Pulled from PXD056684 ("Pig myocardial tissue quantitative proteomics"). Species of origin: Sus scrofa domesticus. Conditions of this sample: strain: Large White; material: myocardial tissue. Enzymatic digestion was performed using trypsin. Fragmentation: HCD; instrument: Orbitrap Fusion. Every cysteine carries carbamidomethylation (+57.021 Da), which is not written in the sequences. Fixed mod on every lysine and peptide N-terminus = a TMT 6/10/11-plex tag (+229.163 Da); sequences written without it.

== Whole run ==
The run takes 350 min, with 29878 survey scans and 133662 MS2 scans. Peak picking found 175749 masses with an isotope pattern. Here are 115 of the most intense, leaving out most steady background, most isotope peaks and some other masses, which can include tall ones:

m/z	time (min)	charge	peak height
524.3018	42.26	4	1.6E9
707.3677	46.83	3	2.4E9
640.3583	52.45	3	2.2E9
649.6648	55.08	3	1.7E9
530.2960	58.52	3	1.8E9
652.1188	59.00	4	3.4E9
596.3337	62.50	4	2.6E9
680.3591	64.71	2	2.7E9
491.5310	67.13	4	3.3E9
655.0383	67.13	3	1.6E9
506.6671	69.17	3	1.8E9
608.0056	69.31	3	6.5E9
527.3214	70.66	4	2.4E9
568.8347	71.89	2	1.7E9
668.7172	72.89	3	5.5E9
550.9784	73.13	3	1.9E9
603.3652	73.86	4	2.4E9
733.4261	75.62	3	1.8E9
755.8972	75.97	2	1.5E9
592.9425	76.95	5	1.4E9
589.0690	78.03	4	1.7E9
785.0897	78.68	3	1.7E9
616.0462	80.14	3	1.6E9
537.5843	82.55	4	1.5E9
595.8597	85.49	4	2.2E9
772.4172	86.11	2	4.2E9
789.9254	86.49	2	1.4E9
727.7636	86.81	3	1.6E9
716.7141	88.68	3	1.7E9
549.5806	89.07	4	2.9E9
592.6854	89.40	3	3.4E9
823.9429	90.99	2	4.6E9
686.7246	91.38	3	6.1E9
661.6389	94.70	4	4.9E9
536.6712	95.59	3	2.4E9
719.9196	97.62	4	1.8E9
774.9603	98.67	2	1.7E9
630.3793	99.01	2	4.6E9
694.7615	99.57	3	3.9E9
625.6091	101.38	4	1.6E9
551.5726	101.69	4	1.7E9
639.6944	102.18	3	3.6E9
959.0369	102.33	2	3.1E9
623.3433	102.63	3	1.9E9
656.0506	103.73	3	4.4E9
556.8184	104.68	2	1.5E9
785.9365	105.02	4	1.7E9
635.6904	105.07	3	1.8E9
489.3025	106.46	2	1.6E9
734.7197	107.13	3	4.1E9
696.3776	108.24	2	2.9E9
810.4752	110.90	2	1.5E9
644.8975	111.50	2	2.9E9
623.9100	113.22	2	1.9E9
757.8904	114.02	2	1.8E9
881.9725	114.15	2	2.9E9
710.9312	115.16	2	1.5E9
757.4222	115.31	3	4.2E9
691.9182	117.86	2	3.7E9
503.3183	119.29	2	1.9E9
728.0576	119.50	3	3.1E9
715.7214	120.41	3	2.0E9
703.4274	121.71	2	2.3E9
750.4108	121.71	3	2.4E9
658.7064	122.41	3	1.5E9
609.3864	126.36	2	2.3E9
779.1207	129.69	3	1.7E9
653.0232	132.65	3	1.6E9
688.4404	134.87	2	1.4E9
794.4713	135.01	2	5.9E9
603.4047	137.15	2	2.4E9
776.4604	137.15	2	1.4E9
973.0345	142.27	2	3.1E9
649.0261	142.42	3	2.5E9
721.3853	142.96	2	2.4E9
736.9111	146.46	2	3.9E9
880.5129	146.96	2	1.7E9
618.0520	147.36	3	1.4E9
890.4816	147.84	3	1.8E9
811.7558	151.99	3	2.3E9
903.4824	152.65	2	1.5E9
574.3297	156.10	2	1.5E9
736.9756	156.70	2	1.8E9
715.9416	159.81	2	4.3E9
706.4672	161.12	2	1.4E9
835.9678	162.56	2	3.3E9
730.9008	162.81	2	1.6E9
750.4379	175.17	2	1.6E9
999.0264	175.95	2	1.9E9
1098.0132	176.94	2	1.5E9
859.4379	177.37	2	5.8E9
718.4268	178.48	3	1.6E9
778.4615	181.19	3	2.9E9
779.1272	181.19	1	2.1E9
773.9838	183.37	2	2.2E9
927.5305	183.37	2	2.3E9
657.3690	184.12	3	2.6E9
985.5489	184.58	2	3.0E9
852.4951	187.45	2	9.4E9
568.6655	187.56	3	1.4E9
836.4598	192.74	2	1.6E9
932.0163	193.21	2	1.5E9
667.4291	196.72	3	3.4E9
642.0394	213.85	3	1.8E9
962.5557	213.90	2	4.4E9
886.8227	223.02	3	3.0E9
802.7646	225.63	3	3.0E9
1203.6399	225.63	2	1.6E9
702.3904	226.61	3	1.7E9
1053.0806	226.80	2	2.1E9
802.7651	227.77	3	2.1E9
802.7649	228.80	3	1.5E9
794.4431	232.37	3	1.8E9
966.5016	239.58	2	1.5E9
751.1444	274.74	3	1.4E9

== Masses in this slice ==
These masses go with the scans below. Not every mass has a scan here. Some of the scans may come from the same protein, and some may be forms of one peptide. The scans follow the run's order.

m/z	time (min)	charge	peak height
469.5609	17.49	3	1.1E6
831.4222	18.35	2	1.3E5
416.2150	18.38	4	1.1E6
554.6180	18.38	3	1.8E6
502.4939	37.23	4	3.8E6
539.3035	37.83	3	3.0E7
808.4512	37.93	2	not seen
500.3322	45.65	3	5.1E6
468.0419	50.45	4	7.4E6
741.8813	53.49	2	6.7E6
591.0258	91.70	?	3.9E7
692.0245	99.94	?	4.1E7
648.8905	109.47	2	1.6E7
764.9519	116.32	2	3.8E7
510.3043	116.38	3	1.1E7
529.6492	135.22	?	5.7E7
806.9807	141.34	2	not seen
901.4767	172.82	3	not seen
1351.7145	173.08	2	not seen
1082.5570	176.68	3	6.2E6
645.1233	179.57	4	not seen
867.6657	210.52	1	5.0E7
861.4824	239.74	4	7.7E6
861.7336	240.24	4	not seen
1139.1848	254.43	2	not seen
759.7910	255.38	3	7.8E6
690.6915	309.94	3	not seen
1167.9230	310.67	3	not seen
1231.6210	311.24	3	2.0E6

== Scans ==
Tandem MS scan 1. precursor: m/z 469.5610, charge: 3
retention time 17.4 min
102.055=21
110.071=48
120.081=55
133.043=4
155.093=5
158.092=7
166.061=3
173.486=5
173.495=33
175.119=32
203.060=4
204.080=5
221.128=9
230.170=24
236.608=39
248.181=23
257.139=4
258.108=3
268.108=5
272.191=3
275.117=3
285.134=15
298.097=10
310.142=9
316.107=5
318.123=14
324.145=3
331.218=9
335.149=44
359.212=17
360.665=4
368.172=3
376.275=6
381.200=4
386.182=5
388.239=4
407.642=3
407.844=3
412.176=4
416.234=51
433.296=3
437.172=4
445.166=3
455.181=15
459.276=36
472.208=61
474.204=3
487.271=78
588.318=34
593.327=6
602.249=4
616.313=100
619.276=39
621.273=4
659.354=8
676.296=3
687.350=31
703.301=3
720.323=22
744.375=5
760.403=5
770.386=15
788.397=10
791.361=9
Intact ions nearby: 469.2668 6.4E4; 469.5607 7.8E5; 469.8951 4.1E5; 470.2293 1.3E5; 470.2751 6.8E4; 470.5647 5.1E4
Top candidate: EGAEATFHCR
Certainty: 0.99
Source protein: non-specific serine/threonine protein kinase (A0A8D1NFF7)
Ions assigned: 175.119 = y1 | 335.149 = y2 | 472.208 = y3 | 236.608 = y3^2 | 619.276 = y4 | 310.142 = y4^2 | 720.323 = y5 | 360.665 = y5^2 | 791.361 = y6 | 359.212 = b1 | 416.234 = b2 | 487.271 = b3 | 616.313 = b4 | 687.350 = b5 | 788.397 = b6 | 158.092 = y1-NH3 | 318.123 = y2-NH3 | 455.181 = y3-NH3 | 602.249 = y4-NH3 | 703.301 = y5-NH3 | 770.386 = b6-H2O | 331.218 = a1 | 388.239 = a2 | 459.276 = a3 | 588.318 = a4 | 659.354 = a5 | 760.403 = a6 | 257.139 = FH-CO internal | 258.108 = GAE internal | 285.134 = FH internal | 298.097 = HC internal | 368.172 = TFH-H2O internal | 386.182 = TFH internal | 445.166 = FHC internal | 102.055 = imm. E | 110.071 = imm. H | 120.081 = imm. F | 133.043 = imm. C(cam) | 230.170 = cleaved tag

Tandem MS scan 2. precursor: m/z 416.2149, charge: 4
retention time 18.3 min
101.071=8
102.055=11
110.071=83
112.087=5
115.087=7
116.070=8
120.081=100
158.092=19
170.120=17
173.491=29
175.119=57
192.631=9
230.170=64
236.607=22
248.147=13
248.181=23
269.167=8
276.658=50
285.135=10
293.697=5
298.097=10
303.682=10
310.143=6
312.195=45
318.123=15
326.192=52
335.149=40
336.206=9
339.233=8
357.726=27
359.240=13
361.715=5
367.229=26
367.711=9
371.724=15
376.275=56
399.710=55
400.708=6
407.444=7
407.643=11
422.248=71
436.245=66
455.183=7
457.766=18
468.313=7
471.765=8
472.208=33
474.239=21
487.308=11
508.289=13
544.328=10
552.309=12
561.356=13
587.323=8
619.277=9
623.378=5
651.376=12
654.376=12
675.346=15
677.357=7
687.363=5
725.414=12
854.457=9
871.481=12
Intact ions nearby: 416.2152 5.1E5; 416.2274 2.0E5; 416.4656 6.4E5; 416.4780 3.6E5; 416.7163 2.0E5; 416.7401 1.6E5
Against scan 1, this peptide measures about 255.17 Da heavier. Shared peaks include that scan's y1, y2, y3, y3^2, y4 and y4^2. Shifted by that mass: that scan's b4 to 871.481 (b6 here).
Top candidate: VREGAEATFHCR
Certainty: 0.99
Source protein: non-specific serine/threonine protein kinase (A0A8D1NFF7)
Ions assigned: 175.119 = y1 | 335.149 = y2 | 472.208 = y3 | 236.607 = y3^2 | 619.277 = y4 | 310.143 = y4^2 | 336.206 = b4^2 | 371.724 = b5^2 | 871.481 = b6 | 436.245 = b6^2 | 471.765 = b7^2 | 158.092 = y1-NH3 | 318.123 = y2-NH3 | 455.183 = y3-NH3 | 468.313 = b2-NH3 | 654.376 = b4-NH3 | 725.414 = b5-NH3 | 854.457 = b6-NH3 | 102.055 = imm. E | 110.071 = imm. H | 112.087 = imm. R-NH3 | 120.081 = imm. F | 230.170 = cleaved tag

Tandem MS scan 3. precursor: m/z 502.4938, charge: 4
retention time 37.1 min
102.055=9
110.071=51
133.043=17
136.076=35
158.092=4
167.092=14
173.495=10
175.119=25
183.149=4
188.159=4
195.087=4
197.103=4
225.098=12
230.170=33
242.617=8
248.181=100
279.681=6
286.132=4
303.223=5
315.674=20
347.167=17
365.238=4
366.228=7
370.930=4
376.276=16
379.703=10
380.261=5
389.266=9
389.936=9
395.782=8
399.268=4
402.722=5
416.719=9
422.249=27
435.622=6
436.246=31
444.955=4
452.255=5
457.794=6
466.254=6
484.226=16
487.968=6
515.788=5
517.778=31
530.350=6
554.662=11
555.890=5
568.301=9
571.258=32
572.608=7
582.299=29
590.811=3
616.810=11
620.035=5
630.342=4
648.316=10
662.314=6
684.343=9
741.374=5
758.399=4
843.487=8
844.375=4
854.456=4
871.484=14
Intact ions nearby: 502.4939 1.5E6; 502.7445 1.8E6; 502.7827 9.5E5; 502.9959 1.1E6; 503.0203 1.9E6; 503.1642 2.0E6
Top candidate: REDAGLYECISHGDR
Certainty: 0.99
Source protein: non-specific serine/threonine protein kinase (A0A8D1NFF7)
Ions assigned: 175.119 = y1 | 347.167 = y3 | 484.226 = y4 | 242.617 = y4^2 | 571.258 = y5 | 286.132 = y5^2 | 684.343 = y6 | 844.375 = y7 | 630.342 = b3 | 315.674 = b3^2 | 758.399 = b5 | 379.703 = b5^2 | 871.484 = b6 | 436.246 = b6^2 | 517.778 = b7^2 | 582.299 = b8^2 | 662.314 = b9^2 | 158.092 = y1-NH3 | 741.374 = b5-NH3 | 854.456 = b6-NH3 | 843.487 = a6 | 167.092 = HG-CO internal | 195.087 = HG internal | 197.103 = SH-CO internal | 225.098 = SH internal | 102.055 = imm. E | 110.071 = imm. H | 133.043 = imm. C(cam) | 136.076 = imm. Y | 230.170 = cleaved tag

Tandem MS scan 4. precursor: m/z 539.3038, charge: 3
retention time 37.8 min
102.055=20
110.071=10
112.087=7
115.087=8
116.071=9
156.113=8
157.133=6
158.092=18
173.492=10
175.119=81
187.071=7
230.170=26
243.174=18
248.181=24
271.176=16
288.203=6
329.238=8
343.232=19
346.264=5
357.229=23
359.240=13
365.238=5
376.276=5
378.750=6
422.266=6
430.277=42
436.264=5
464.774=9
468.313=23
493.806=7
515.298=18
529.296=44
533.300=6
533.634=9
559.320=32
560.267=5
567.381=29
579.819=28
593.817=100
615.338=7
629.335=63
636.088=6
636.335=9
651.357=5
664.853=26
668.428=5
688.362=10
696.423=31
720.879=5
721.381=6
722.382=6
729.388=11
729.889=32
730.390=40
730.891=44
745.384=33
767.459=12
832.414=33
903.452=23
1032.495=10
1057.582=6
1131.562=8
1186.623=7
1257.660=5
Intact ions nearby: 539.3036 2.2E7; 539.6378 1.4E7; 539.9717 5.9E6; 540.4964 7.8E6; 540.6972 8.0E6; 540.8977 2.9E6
Top candidate: VRVEASGEEAALR
Certainty: 0.99
Source protein: non-specific serine/threonine protein kinase (A0A8D1NFF7)
Ions assigned: 175.119 = y1 | 288.203 = y2 | 359.240 = y3 | 430.277 = y4 | 559.320 = y5 | 688.362 = y6 | 745.384 = y7 | 832.414 = y8 | 903.452 = y9 | 1032.495 = y10 | 1131.562 = y11 | 329.238 = b1 | 243.174 = b2^2 | 357.229 = b4^2 | 436.264 = b6^2 | 464.774 = b7^2 | 1057.582 = b8 | 529.296 = b8^2 | 1186.623 = b9 | 593.817 = b9^2 | 1257.660 = b10 | 629.335 = b10^2 | 664.853 = b11^2 | 158.092 = y1-NH3 | 271.176 = y2-NH3 | 468.313 = b2-NH3 | 567.381 = b3-NH3 | 696.423 = b4-NH3 | 767.459 = b5-NH3 | 533.300 = precursor-H2O^3 | 187.071 = GE internal | 102.055 = imm. E | 112.087 = imm. R-NH3 | 230.170 = cleaved tag | 533.634 = precursor-H2O^3 isotope

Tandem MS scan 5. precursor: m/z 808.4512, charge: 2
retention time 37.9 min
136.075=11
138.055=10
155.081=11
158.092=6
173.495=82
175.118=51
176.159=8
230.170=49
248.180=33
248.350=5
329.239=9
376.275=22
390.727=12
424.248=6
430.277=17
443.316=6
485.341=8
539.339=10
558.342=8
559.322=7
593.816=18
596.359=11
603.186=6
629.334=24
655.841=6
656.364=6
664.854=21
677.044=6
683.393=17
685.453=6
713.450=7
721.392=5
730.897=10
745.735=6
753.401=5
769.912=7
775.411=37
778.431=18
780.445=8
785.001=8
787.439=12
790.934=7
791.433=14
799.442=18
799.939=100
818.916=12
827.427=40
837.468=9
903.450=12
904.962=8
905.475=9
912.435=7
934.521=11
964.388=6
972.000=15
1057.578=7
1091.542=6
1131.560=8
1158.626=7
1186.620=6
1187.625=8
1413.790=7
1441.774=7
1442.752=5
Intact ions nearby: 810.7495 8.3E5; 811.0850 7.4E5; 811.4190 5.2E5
The same neutral mass as scan 4, at another charge and at about the same time. The peaks in common include scan 4's b9^2, b10^2, b11^2, y1, y4, y5, y9 and y11.
Top candidate: VRVEASGEEAALR
Certainty: 0.99
Source protein: non-specific serine/threonine protein kinase (A0A8D1NFF7)
Ions assigned: 175.118 = y1 | 430.277 = y4 | 559.322 = y5 | 903.450 = y9 | 1131.560 = y11 | 329.239 = b1 | 485.341 = b2 | 713.450 = b4 | 1057.578 = b8 | 1186.620 = b9 | 593.816 = b9^2 | 629.334 = b10^2 | 664.854 = b11^2 | 1441.774 = b12 | 721.392 = b12^2 | 158.092 = y1-NH3 | 655.841 = b11-H2O^2 | 685.453 = a4 | 1158.626 = a9 | 1413.790 = a12 | 799.442 = precursor-H2O^2 | 799.939 = precursor-NH3^2 | 230.170 = cleaved tag | 1187.625 = b9 isotope

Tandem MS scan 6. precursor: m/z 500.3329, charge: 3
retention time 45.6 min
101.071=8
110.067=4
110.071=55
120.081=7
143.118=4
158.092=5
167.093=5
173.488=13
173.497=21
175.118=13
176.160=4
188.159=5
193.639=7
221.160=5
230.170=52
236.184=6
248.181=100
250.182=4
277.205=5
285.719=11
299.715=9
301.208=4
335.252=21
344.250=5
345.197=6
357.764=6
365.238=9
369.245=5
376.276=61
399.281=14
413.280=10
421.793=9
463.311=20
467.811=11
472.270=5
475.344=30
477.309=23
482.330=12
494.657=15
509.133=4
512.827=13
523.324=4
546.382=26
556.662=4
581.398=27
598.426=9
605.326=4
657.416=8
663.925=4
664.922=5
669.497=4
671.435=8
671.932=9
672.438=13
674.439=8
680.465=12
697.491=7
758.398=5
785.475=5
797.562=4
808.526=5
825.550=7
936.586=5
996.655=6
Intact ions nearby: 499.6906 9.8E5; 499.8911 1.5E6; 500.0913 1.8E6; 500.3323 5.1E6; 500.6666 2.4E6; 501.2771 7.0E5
Top candidate: RLVVQQAVK
Certainty: 0.99
Source protein: non-specific serine/threonine protein kinase (A0A8D1NFF7)
Ions assigned: 376.276 = y1 | 475.344 = y2 | 546.382 = y3 | 674.439 = y4 | 193.639 = b1^2 | 250.182 = b2^2 | 598.426 = b3 | 299.715 = b3^2 | 697.491 = b4 | 825.550 = b5 | 413.280 = b5^2 | 477.309 = b6^2 | 512.827 = b7^2 | 657.416 = y4-NH3 | 785.475 = y5-NH3 | 482.330 = b2-NH3 | 581.398 = b3-NH3 | 680.465 = b4-NH3 | 808.526 = b5-NH3 | 936.586 = b6-NH3 | 669.497 = a4 | 494.657 = precursor-NH3^3 | 101.071 = imm. Q | 230.170 = cleaved tag

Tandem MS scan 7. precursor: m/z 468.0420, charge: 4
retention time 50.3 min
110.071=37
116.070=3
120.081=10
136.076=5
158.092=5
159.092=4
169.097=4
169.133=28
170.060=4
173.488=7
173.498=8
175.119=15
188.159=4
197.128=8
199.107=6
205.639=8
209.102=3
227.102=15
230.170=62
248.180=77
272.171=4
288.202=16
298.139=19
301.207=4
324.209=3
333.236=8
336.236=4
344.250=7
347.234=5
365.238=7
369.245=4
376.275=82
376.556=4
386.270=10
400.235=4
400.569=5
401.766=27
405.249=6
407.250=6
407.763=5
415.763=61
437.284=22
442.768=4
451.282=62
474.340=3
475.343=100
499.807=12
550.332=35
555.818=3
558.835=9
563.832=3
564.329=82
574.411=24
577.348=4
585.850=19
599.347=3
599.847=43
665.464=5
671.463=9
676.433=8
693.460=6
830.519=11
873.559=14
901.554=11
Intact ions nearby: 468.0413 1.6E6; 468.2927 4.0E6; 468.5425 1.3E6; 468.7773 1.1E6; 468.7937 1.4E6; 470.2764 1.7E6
Top candidate: RPPLHAPEAPVVK
Certainty: 0.99
Source protein: non-specific serine/threonine protein kinase (A0A8D1NFF7)
Ions assigned: 376.275 = y1 | 475.343 = y2 | 574.411 = y3 | 671.463 = y4 | 336.236 = y4^2 | 386.270 = b1 | 693.460 = b4 | 347.234 = b4^2 | 830.519 = b5 | 415.763 = b5^2 | 901.554 = b6 | 451.282 = b6^2 | 499.807 = b7^2 | 564.329 = b8^2 | 376.556 = b8^3 | 599.847 = b9^2 | 400.235 = b9^3 | 676.433 = b4-NH3 | 407.250 = b5-NH3^2 | 442.768 = b6-NH3^2 | 555.818 = b8-NH3^2 | 665.464 = a4 | 873.559 = a6 | 169.097 = AP internal | 169.133 = PV-CO internal | 197.128 = PV internal | 199.107 = PE-CO internal | 209.102 = HA internal | 227.102 = PE internal | 298.139 = APE internal | 110.071 = imm. H | 230.170 = cleaved tag | 400.569 = b9^3 isotope

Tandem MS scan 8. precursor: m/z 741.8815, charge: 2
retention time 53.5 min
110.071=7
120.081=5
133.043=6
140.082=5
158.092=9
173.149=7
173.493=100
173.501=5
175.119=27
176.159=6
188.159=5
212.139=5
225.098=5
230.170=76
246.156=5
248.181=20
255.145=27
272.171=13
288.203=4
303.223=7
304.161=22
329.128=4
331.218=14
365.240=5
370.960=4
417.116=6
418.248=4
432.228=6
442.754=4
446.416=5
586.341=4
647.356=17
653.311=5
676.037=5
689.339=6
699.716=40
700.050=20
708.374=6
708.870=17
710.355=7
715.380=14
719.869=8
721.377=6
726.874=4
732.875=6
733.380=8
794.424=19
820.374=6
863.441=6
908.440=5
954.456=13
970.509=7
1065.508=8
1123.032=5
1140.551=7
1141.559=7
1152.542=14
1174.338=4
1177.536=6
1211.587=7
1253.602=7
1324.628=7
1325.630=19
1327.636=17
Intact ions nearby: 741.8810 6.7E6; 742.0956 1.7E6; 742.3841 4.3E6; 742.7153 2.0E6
Top candidate: TSTQFCVSAPR
Certainty: 0.99
Source protein: non-specific serine/threonine protein kinase (A0A8D1NFF7)
Ions assigned: 175.119 = y1 | 272.171 = y2 | 689.339 = y6 | 1065.508 = y9 | 1152.542 = y10 | 331.218 = b1 | 418.248 = b2 | 647.356 = b4 | 794.424 = b5 | 954.456 = b6 | 1140.551 = b8 | 1211.587 = b9 | 158.092 = y1-NH3 | 255.145 = y2-NH3 | 303.223 = a1 | 732.875 = precursor-H2O^2 | 120.081 = imm. F | 133.043 = imm. C(cam) | 230.170 = cleaved tag | 733.380 = precursor-H2O^2 isotope | 1141.559 = b8 isotope

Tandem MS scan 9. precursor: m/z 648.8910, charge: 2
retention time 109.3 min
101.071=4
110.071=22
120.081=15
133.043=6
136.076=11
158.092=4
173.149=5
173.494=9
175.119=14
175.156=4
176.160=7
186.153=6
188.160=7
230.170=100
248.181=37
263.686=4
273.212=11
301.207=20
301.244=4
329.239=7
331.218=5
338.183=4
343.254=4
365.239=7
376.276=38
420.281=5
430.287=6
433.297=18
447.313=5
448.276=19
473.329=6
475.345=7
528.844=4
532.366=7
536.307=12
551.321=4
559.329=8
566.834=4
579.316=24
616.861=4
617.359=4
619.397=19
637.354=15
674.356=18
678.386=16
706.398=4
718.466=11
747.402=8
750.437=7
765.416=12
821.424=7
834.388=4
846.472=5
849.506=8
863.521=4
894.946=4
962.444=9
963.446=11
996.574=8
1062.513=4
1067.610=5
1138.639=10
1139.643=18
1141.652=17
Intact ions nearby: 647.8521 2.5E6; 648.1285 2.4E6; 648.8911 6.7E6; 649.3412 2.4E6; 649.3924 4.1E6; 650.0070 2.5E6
Top candidate: AFMVSVGK
Certainty: 0.99
Source protein: non-specific serine/threonine protein kinase (A0A8D1NFF7)
Ions assigned: 376.276 = y1 | 433.297 = y2 | 532.366 = y3 | 619.397 = y4 | 718.466 = y5 | 849.506 = y6 | 996.574 = y7 | 301.207 = b1 | 448.276 = b2 | 579.316 = b3 | 678.386 = b4 | 765.416 = b5 | 747.402 = b5-H2O | 846.472 = b6-H2O | 273.212 = a1 | 420.281 = a2 | 551.321 = a3 | 120.081 = imm. F | 230.170 = cleaved tag

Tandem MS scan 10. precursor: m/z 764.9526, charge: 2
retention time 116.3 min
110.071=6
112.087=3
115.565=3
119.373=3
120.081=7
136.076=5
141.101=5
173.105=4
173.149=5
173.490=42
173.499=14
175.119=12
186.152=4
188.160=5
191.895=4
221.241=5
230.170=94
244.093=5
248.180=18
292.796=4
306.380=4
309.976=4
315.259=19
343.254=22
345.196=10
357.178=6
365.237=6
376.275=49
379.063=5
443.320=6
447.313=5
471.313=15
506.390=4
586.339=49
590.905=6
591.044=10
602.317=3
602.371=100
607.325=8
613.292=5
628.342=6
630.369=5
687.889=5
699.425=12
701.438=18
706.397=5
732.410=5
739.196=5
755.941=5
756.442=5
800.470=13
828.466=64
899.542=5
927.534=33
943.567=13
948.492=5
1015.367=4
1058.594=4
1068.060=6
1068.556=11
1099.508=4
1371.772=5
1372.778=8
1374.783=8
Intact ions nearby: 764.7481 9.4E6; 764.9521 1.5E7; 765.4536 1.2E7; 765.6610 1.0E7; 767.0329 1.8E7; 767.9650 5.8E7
Top candidate: LQDLEVPEK
Certainty: 0.99
Source protein: non-specific serine/threonine protein kinase (A0A8D1NFF7)
Ions assigned: 376.275 = y1 | 602.371 = y3 | 701.438 = y4 | 943.567 = y6 | 1058.594 = y7 | 343.254 = b1 | 471.313 = b2 | 586.339 = b3 | 699.425 = b4 | 828.466 = b5 | 927.534 = b6 | 315.259 = a1 | 443.320 = a2 | 800.470 = a5 | 899.542 = a6 | 755.941 = precursor-H2O^2 | 756.442 = precursor-NH3^2 | 244.093 = QD internal | 357.178 = QDL internal | 230.170 = cleaved tag

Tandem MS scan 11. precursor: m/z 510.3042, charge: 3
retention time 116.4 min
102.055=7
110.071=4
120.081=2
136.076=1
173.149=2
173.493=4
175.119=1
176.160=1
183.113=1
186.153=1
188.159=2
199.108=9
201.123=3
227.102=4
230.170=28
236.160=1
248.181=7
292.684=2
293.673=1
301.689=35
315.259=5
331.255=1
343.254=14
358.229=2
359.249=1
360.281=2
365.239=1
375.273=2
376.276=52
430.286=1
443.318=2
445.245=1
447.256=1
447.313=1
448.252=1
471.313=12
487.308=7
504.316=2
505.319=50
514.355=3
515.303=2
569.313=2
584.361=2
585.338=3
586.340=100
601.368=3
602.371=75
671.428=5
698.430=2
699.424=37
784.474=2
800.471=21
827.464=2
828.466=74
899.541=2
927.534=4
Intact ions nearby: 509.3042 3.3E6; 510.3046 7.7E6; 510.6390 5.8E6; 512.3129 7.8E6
The same neutral mass as scan 10, at another charge and at about the same time. The peaks in common include that scan's b1, b2, b3, b4, b5, b6, y1 and y3.
Top candidate: LQDLEVPEK
Certainty: 0.99
Source protein: non-specific serine/threonine protein kinase (A0A8D1NFF7)
Ions assigned: 376.276 = y1 | 505.319 = y2 | 602.371 = y3 | 301.689 = y3^2 | 343.254 = b1 | 471.313 = b2 | 586.340 = b3 | 699.424 = b4 | 828.466 = b5 | 927.534 = b6 | 359.249 = y1-NH3 | 487.308 = y2-H2O | 584.361 = y3-H2O | 292.684 = y3-H2O^2 | 569.313 = b3-NH3 | 315.259 = a1 | 443.318 = a2 | 671.428 = a4 | 800.471 = a5 | 899.541 = a6 | 199.108 = PE-CO internal | 227.102 = PE internal | 102.055 = imm. E | 230.170 = cleaved tag

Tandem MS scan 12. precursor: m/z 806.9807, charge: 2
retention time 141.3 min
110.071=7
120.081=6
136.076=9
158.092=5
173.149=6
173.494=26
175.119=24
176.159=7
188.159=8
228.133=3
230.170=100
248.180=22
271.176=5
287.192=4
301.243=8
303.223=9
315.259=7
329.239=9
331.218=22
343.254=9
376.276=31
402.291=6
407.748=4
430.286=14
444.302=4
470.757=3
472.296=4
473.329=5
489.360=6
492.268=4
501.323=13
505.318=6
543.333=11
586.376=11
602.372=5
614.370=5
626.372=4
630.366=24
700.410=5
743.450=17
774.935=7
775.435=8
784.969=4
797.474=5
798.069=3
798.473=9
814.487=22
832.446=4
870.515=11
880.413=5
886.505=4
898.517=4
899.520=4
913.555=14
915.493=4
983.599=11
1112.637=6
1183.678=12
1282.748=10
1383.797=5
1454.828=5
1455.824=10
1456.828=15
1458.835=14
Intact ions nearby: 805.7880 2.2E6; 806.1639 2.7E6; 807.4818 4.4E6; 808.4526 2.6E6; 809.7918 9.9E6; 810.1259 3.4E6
Top candidate: TVAELAVQGNLLR
Certainty: 0.99
Source protein: non-specific serine/threonine protein kinase (A0A8D1NFF7)
Ions assigned: 175.119 = y1 | 700.410 = y6 | 870.515 = y8 | 983.599 = y9 | 1112.637 = y10 | 1183.678 = y11 | 1282.748 = y12 | 331.218 = b1 | 430.286 = b2 | 501.323 = b3 | 630.366 = b4 | 743.450 = b5 | 814.487 = b6 | 913.555 = b7 | 158.092 = y1-NH3 | 271.176 = y2-NH3 | 303.223 = a1 | 402.291 = a2 | 473.329 = a3 | 602.372 = a4 | 798.473 = precursor-NH3^2 | 230.170 = cleaved tag

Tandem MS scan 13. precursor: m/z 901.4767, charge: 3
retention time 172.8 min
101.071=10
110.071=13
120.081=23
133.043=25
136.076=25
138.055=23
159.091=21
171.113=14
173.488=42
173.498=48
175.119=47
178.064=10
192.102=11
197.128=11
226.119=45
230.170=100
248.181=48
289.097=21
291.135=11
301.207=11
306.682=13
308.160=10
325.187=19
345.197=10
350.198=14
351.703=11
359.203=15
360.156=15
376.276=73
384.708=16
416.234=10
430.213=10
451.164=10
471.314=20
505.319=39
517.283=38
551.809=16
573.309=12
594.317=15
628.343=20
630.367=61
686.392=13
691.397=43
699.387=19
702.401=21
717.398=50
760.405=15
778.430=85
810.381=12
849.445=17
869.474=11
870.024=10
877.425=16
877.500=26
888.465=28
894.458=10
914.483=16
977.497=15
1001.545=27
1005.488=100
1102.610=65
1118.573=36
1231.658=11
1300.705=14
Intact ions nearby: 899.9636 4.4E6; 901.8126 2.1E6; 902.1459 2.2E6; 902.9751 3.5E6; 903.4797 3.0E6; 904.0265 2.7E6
Top candidate: DATLSCQIIGNPTPQVSWEK
Certainty: 0.99
Source protein: non-specific serine/threonine protein kinase (A0A8D1NFF7)
Ions assigned: 376.276 = y1 | 505.319 = y2 | 691.397 = y3 | 778.430 = y4 | 877.500 = y5 | 1102.610 = y7 | 551.809 = y7^2 | 1300.705 = y9 | 345.197 = b1 | 416.234 = b2 | 517.283 = b3 | 630.367 = b4 | 717.398 = b5 | 877.425 = b6 | 1005.488 = b7 | 1118.573 = b8 | 1231.658 = b9 | 699.387 = b5-H2O | 977.497 = a7 | 171.113 = IG internal | 226.119 = PQ internal | 289.097 = CQ internal | 325.187 = PQV internal | 101.071 = imm. Q | 133.043 = imm. C(cam) | 159.091 = imm. W | 230.170 = cleaved tag

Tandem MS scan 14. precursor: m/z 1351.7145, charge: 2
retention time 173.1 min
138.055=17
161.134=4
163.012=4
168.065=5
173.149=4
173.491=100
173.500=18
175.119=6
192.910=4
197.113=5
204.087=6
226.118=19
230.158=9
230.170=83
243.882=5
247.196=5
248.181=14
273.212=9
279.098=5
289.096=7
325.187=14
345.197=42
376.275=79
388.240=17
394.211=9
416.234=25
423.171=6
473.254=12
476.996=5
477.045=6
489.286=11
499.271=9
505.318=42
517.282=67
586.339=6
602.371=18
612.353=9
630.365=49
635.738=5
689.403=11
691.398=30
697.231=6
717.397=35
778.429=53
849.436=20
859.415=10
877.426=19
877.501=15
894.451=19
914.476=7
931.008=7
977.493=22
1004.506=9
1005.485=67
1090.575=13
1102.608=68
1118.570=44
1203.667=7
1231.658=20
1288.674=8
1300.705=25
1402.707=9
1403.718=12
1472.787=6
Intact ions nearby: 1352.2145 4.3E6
The same neutral mass as scan 13, at another charge and at about the same time. Shared peaks include scan 13's b9, y1, y2, y3, y4, y5, y7 and y9.
Top candidate: DATLSCQIIGNPTPQVSWEK
Certainty: 0.99
Source protein: non-specific serine/threonine protein kinase (A0A8D1NFF7)
Ions assigned: 376.275 = y1 | 505.318 = y2 | 691.398 = y3 | 778.429 = y4 | 877.501 = y5 | 1102.608 = y7 | 1300.705 = y9 | 345.197 = b1 | 416.234 = b2 | 517.282 = b3 | 630.365 = b4 | 717.397 = b5 | 877.426 = b6 | 1005.485 = b7 | 1118.570 = b8 | 1231.658 = b9 | 1288.674 = b10 | 1402.707 = b11 | 499.271 = b3-H2O | 612.353 = b4-H2O | 859.415 = b6-H2O | 388.240 = a2 | 489.286 = a3 | 602.371 = a4 | 689.403 = a5 | 849.436 = a6 | 977.493 = a7 | 1090.575 = a8 | 1203.667 = a9 | 226.118 = PQ internal | 289.096 = CQ internal | 325.187 = PQV internal | 230.170 = cleaved tag | 1403.718 = b11 isotope

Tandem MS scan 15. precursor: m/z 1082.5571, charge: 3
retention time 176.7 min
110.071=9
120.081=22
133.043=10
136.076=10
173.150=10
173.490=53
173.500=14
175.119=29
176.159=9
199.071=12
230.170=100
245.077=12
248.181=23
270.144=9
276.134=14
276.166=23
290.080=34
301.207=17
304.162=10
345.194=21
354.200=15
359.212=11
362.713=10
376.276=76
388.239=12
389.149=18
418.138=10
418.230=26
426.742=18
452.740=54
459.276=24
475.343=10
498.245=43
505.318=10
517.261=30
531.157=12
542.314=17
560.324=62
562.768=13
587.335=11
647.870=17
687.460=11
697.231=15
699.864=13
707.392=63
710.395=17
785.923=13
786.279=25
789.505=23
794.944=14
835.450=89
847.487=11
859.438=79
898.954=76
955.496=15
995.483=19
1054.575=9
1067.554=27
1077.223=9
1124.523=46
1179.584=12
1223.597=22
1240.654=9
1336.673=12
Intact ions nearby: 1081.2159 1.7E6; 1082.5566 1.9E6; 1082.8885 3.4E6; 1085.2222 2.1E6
Top candidate: ASATFQCEVLLPATESAWYKEETR
Certainty: 0.99
Source protein: non-specific serine/threonine protein kinase (A0A8D1NFF7)
Ions assigned: 175.119 = y1 | 276.166 = y2 | 1054.575 = y6 | 1240.654 = y7 | 699.864 = y9^2 | 898.954 = y13^2 | 955.496 = y14^2 | 301.207 = b1 | 388.239 = b2 | 459.276 = b3 | 560.324 = b4 | 707.392 = b5 | 835.450 = b6 | 995.483 = b7 | 1124.523 = b8 | 1223.597 = b9 | 1336.673 = b10 | 542.314 = b4-H2O | 270.144 = PAT internal | 389.149 = CEV internal | 418.138 = QCE internal | 120.081 = imm. F | 133.043 = imm. C(cam) | 136.076 = imm. Y | 230.170 = cleaved tag

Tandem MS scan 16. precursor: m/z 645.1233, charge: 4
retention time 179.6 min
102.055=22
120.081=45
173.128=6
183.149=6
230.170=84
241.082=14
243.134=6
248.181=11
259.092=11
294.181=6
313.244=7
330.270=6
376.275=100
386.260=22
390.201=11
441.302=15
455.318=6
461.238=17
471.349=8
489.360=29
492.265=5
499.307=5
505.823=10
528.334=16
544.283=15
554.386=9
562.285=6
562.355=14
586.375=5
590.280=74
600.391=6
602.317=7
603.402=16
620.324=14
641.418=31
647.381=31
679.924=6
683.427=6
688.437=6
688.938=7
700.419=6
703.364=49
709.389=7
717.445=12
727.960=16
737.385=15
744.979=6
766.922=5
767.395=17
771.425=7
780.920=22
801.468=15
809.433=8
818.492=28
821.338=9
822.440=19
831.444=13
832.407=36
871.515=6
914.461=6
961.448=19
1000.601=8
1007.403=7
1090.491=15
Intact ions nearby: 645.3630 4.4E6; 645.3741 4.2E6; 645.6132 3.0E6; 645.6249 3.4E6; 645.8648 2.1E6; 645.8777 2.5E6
Top candidate: LSCFVTGEPKPEIVWK
Certainty: 0.90
Source protein: non-specific serine/threonine protein kinase (A0A8D1NFF7)
Ions assigned: 376.275 = y1 | 562.355 = y2 | 1000.601 = y6 | 727.960 = y8^2 | 871.515 = y11^2 | 737.385 = b4 | 709.389 = a4 | 102.055 = imm. E | 120.081 = imm. F | 230.170 = cleaved tag
Likely interfering peptide: CAELEEELKTVTNNLK (4+, m/z 645.36): 461.238 = b2 | 489.360 = y2 | 590.280 = b3 | 603.402 = y3 | 703.364 = b4 | 717.445 = y4 | 818.492 = y5 | 832.407 = b5 | 961.448 = b6 | 1090.491 = b7

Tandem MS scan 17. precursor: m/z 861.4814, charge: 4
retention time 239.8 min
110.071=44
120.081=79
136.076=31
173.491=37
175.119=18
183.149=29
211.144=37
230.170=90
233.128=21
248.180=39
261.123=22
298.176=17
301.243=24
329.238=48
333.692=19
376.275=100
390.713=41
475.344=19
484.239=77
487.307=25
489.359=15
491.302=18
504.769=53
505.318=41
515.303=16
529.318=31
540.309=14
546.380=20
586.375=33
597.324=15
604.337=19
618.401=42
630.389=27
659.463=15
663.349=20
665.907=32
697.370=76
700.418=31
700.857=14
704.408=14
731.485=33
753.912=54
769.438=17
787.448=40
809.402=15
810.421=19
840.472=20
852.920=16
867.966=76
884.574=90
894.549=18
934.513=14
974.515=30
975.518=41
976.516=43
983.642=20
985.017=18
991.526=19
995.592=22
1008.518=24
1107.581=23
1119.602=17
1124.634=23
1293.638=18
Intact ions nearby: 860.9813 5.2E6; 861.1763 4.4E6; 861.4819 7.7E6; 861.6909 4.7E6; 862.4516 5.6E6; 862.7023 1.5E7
Top candidate: VSAVNSFGQSPYLEFPGTVHLVPQLAVK
Certainty: 0.99
Source protein: non-specific serine/threonine protein kinase (A0A8D1NFF7)
Ions assigned: 376.275 = y1 | 475.344 = y2 | 546.380 = y3 | 659.463 = y4 | 884.574 = y6 | 983.642 = y7 | 329.238 = b1 | 487.307 = b3 | 586.375 = b4 | 700.418 = b5 | 787.448 = b6 | 934.513 = b7 | 1119.602 = b9 | 769.438 = b6-H2O | 974.515 = b8-NH3 | 301.243 = a1 | 110.071 = imm. H | 120.081 = imm. F | 136.076 = imm. Y | 230.170 = cleaved tag

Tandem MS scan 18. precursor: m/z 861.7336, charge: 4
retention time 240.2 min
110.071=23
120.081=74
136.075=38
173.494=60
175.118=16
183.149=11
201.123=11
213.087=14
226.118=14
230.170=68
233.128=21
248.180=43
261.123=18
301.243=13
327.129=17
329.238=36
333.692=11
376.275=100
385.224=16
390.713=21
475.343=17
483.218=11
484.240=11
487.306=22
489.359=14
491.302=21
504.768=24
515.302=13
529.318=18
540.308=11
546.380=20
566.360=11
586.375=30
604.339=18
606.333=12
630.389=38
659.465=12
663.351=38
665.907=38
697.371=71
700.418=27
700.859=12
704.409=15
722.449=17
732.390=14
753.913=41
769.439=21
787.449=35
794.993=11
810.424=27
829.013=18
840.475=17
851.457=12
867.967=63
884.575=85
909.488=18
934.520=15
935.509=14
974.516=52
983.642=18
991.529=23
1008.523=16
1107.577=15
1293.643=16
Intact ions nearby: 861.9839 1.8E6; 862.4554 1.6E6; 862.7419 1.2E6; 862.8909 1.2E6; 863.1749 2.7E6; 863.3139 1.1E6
Top candidate: VSAVNSFGQSPYLEFPGTVHLVPQLAVK isolated at M+1
Certainty: 0.90
Source protein: non-specific serine/threonine protein kinase (A0A8D1NFF7)
Ions assigned: 376.275 = y1 | 475.343 = y2 | 546.380 = y3 | 659.465 = y4 | 884.575 = y6 | 983.642 = y7 | 329.238 = b1 | 487.306 = b3 | 586.375 = b4 | 700.418 = b5 | 787.449 = b6 | 934.520 = b7 | 769.439 = b6-H2O | 974.516 = b8-NH3 | 301.243 = a1 | 110.071 = imm. H | 120.081 = imm. F | 136.075 = imm. Y | 230.170 = cleaved tag

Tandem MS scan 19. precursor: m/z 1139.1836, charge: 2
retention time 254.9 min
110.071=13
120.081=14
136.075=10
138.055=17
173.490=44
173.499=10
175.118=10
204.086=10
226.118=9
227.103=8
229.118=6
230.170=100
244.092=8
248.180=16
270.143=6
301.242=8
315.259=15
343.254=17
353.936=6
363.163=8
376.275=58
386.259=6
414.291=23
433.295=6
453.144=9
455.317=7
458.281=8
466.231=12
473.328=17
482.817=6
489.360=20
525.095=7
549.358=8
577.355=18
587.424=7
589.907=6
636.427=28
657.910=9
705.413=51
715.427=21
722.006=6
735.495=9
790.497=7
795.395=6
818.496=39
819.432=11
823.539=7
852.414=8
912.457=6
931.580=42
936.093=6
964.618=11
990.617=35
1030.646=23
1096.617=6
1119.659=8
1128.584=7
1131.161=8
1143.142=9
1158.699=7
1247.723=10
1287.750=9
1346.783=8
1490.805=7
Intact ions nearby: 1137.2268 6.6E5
Top candidate: IAYQLLVQEPSAVFIK
Certainty: 0.99
Source protein: a variant or close relative of non-specific serine/threonine protein kinase (A0A8D1NFF7)
Ions assigned: 376.275 = y1 | 489.360 = y2 | 636.427 = y3 | 735.495 = y4 | 990.617 = y7 | 1119.659 = y8 | 1247.723 = y9 | 1346.783 = y10 | 343.254 = b1 | 414.291 = b2 | 577.355 = b3 | 705.413 = b4 | 818.496 = b5 | 931.580 = b6 | 1030.646 = b7 | 1158.699 = b8 | 1287.750 = b9 | 315.259 = a1 | 549.358 = a3 | 790.497 = a5 | 227.103 = EP internal | 363.163 = AYQ internal | 120.081 = imm. F | 136.075 = imm. Y | 230.170 = cleaved tag

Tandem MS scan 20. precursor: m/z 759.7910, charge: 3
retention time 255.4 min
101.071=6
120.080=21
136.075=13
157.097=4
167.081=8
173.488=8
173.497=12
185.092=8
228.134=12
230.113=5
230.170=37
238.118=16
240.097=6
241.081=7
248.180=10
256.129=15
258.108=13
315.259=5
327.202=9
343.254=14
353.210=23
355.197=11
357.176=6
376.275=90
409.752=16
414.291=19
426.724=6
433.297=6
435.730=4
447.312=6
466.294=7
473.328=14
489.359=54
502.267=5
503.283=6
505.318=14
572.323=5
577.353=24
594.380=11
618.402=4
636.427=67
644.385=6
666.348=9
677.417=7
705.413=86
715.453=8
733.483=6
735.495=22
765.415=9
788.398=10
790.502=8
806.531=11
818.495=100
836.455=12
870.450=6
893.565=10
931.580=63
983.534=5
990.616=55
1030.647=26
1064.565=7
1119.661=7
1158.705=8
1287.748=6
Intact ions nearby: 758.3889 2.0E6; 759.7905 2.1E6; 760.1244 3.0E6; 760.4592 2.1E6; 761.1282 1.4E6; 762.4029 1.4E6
Same neutral mass as scan 19, in a different charge state. Shared peaks include scan 19's b8, b9, y1, y2, y3, y4, y7 and y8.
Top candidate: IAYQLLVQEPSAVFIK
Certainty: 0.99
Source protein: a variant or close relative of non-specific serine/threonine protein kinase (A0A8D1NFF7)
Ions assigned: 376.275 = y1 | 489.359 = y2 | 636.427 = y3 | 735.495 = y4 | 806.531 = y5 | 893.565 = y6 | 990.616 = y7 | 1119.661 = y8 | 343.254 = b1 | 414.291 = b2 | 577.353 = b3 | 705.413 = b4 | 818.495 = b5 | 931.580 = b6 | 1030.647 = b7 | 1158.705 = b8 | 1287.748 = b9 | 315.259 = a1 | 677.417 = a4 | 790.502 = a5 | 157.097 = PS-CO internal | 167.081 = PS-H2O internal | 185.092 = PS internal | 228.134 = VQ internal | 230.113 = QE-CO internal | 238.118 = PSA-H2O internal | 240.097 = QE-H2O internal | 256.129 = PSA internal | 258.108 = QE internal | 355.197 = PSAV internal | 357.176 = VQE internal | 502.267 = PSAVF internal | 101.071 = imm. Q | 120.080 = imm. F | 136.075 = imm. Y | 230.170 = cleaved tag

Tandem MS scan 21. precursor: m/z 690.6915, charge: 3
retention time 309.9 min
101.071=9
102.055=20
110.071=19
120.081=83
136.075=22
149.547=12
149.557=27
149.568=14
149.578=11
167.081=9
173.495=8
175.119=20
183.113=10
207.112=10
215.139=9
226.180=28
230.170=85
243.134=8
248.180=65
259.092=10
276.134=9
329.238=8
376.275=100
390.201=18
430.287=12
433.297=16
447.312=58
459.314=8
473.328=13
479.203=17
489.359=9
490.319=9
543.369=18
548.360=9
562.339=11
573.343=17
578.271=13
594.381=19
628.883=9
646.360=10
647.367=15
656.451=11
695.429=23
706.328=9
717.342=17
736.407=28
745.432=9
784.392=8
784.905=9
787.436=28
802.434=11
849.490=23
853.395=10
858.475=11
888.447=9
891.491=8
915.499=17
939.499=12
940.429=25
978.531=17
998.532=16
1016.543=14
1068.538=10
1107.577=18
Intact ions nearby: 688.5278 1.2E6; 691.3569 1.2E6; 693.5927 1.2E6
Top candidate: VTLEDAGTISFQVGSCR isolated at M+1
Certainty: 0.99
Source protein: a variant or close relative of non-specific serine/threonine protein kinase (A0A8D1NFF7)
Ions assigned: 175.119 = y1 | 479.203 = y4 | 578.271 = y5 | 706.328 = y6 | 853.395 = y7 | 940.429 = y8 | 329.238 = b1 | 430.287 = b2 | 543.369 = b3 | 787.436 = b5 | 858.475 = b6 | 915.499 = b7 | 1016.543 = b8 | 998.532 = b8-H2O | 101.071 = imm. Q | 102.055 = imm. E | 120.081 = imm. F | 230.170 = cleaved tag

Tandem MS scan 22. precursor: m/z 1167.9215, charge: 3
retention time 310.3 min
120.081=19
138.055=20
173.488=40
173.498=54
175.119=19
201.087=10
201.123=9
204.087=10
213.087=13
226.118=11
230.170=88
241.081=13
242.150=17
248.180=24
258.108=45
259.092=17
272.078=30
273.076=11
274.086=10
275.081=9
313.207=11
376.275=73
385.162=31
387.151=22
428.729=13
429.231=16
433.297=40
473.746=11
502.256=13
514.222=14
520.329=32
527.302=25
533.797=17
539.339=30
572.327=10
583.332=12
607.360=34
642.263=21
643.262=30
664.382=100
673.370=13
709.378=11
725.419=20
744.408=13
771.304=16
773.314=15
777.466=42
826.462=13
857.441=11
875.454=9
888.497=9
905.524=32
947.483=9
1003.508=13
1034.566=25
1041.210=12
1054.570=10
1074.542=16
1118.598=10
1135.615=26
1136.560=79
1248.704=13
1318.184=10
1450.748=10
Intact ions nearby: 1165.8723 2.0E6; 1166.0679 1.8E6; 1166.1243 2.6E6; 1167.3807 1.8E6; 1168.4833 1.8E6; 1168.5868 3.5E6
Top candidate: SEVQAMAGASATLNCEVAQAQTEVTWYK
Certainty: 0.90
Source protein: non-specific serine/threonine protein kinase (A0A8D1NFF7)
Ions assigned: 376.275 = y1 | 539.339 = y2 | 725.419 = y3 | 826.462 = y4 | 1054.570 = y6 | 673.370 = b4 | 744.408 = b5 | 875.454 = b6 | 1003.508 = b8 | 1074.542 = b9 | 527.302 = b3-H2O | 857.441 = b6-H2O | 230.170 = cleaved tag

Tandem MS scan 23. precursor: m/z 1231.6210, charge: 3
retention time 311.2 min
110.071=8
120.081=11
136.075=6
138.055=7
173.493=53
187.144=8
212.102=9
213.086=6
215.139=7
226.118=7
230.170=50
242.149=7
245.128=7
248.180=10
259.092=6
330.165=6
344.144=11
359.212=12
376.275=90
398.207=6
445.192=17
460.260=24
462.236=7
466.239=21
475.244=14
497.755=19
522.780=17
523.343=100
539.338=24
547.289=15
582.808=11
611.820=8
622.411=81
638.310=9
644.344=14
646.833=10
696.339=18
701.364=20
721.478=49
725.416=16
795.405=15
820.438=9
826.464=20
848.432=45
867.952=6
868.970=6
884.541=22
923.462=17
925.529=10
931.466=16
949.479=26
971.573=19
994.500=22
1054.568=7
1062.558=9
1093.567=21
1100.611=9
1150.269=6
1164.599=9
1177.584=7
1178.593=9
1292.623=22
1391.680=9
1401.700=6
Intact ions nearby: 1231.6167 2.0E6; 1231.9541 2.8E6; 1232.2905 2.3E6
Top candidate: SYSEVQAVAGASATLSCEVAQAQTEVTWYK
Certainty: 0.90
Source protein: a variant or close relative of non-specific serine/threonine protein kinase (A0A8D1NFF7)
Ions assigned: 376.275 = y1 | 539.338 = y2 | 725.416 = y3 | 826.464 = y4 | 925.529 = y5 | 1054.568 = y6 | 696.339 = b4 | 795.405 = b5 | 923.462 = b6 | 994.500 = b7 | 1093.567 = b8 | 1164.599 = b9 | 242.149 = AVA internal | 330.165 = TEV internal | 136.075 = imm. Y | 230.170 = cleaved tag

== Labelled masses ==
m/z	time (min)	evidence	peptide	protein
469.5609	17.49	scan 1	EGAEATFHCR	non-specific serine/threonine protein kinase (A0A8D1NFF7)
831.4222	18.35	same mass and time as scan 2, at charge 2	VREGAEATFHCR	non-specific serine/threonine protein kinase (A0A8D1NFF7)
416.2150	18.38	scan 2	VREGAEATFHCR	non-specific serine/threonine protein kinase (A0A8D1NFF7)
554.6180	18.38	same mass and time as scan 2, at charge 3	VREGAEATFHCR	non-specific serine/threonine protein kinase (A0A8D1NFF7)
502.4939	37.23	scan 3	REDAGLYECISHGDR	non-specific serine/threonine protein kinase (A0A8D1NFF7)
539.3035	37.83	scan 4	VRVEASGEEAALR	non-specific serine/threonine protein kinase (A0A8D1NFF7)
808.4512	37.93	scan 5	VRVEASGEEAALR	non-specific serine/threonine protein kinase (A0A8D1NFF7)
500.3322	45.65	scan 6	RLVVQQAVK	non-specific serine/threonine protein kinase (A0A8D1NFF7)
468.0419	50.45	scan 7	RPPLHAPEAPVVK	non-specific serine/threonine protein kinase (A0A8D1NFF7)
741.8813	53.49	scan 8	TSTQFCVSAPR	non-specific serine/threonine protein kinase (A0A8D1NFF7)
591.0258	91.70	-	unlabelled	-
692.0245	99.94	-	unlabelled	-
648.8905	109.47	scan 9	AFMVSVGK	non-specific serine/threonine protein kinase (A0A8D1NFF7)
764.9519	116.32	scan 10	LQDLEVPEK	non-specific serine/threonine protein kinase (A0A8D1NFF7)
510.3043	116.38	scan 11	LQDLEVPEK	non-specific serine/threonine protein kinase (A0A8D1NFF7)
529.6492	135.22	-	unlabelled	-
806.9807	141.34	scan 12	TVAELAVQGNLLR	non-specific serine/threonine protein kinase (A0A8D1NFF7)
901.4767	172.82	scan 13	DATLSCQIIGNPTPQVSWEK	non-specific serine/threonine protein kinase (A0A8D1NFF7)
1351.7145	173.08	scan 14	DATLSCQIIGNPTPQVSWEK	non-specific serine/threonine protein kinase (A0A8D1NFF7)
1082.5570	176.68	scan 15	ASATFQCEVLLPATESAWYKEETR	non-specific serine/threonine protein kinase (A0A8D1NFF7)
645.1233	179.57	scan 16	LSCFVTGEPKPEIVWK	non-specific serine/threonine protein kinase (A0A8D1NFF7)
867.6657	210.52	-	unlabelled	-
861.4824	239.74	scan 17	VSAVNSFGQSPYLEFPGTVHLVPQLAVK	non-specific serine/threonine protein kinase (A0A8D1NFF7)
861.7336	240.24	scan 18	VSAVNSFGQSPYLEFPGTVHLVPQLAVK isolated at M+1	non-specific serine/threonine protein kinase (A0A8D1NFF7)
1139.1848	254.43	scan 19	IAYQLLVQEPSAVFIK	a variant or close relative of non-specific serine/threonine protein kinase (A0A8D1NFF7)
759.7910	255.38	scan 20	IAYQLLVQEPSAVFIK	a variant or close relative of non-specific serine/threonine protein kinase (A0A8D1NFF7)
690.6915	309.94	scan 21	VTLEDAGTISFQVGSCR isolated at M+1	a variant or close relative of non-specific serine/threonine protein kinase (A0A8D1NFF7)
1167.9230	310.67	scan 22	SEVQAMAGASATLNCEVAQAQTEVTWYK	non-specific serine/threonine protein kinase (A0A8D1NFF7)
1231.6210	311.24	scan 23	SYSEVQAVAGASATLSCEVAQAQTEVTWYK	a variant or close relative of non-specific serine/threonine protein kinase (A0A8D1NFF7)

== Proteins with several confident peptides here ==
- Scans 1, 2, 3, 4, 5, 6, 7, 8, 9, 10, 11, 12, 13, 14, 15, 16, 17, 18, 19, 20, 21, 22 and 23: 18 peptides of non-specific serine/threonine protein kinase (A0A8D1NFF7) or of its close relatives.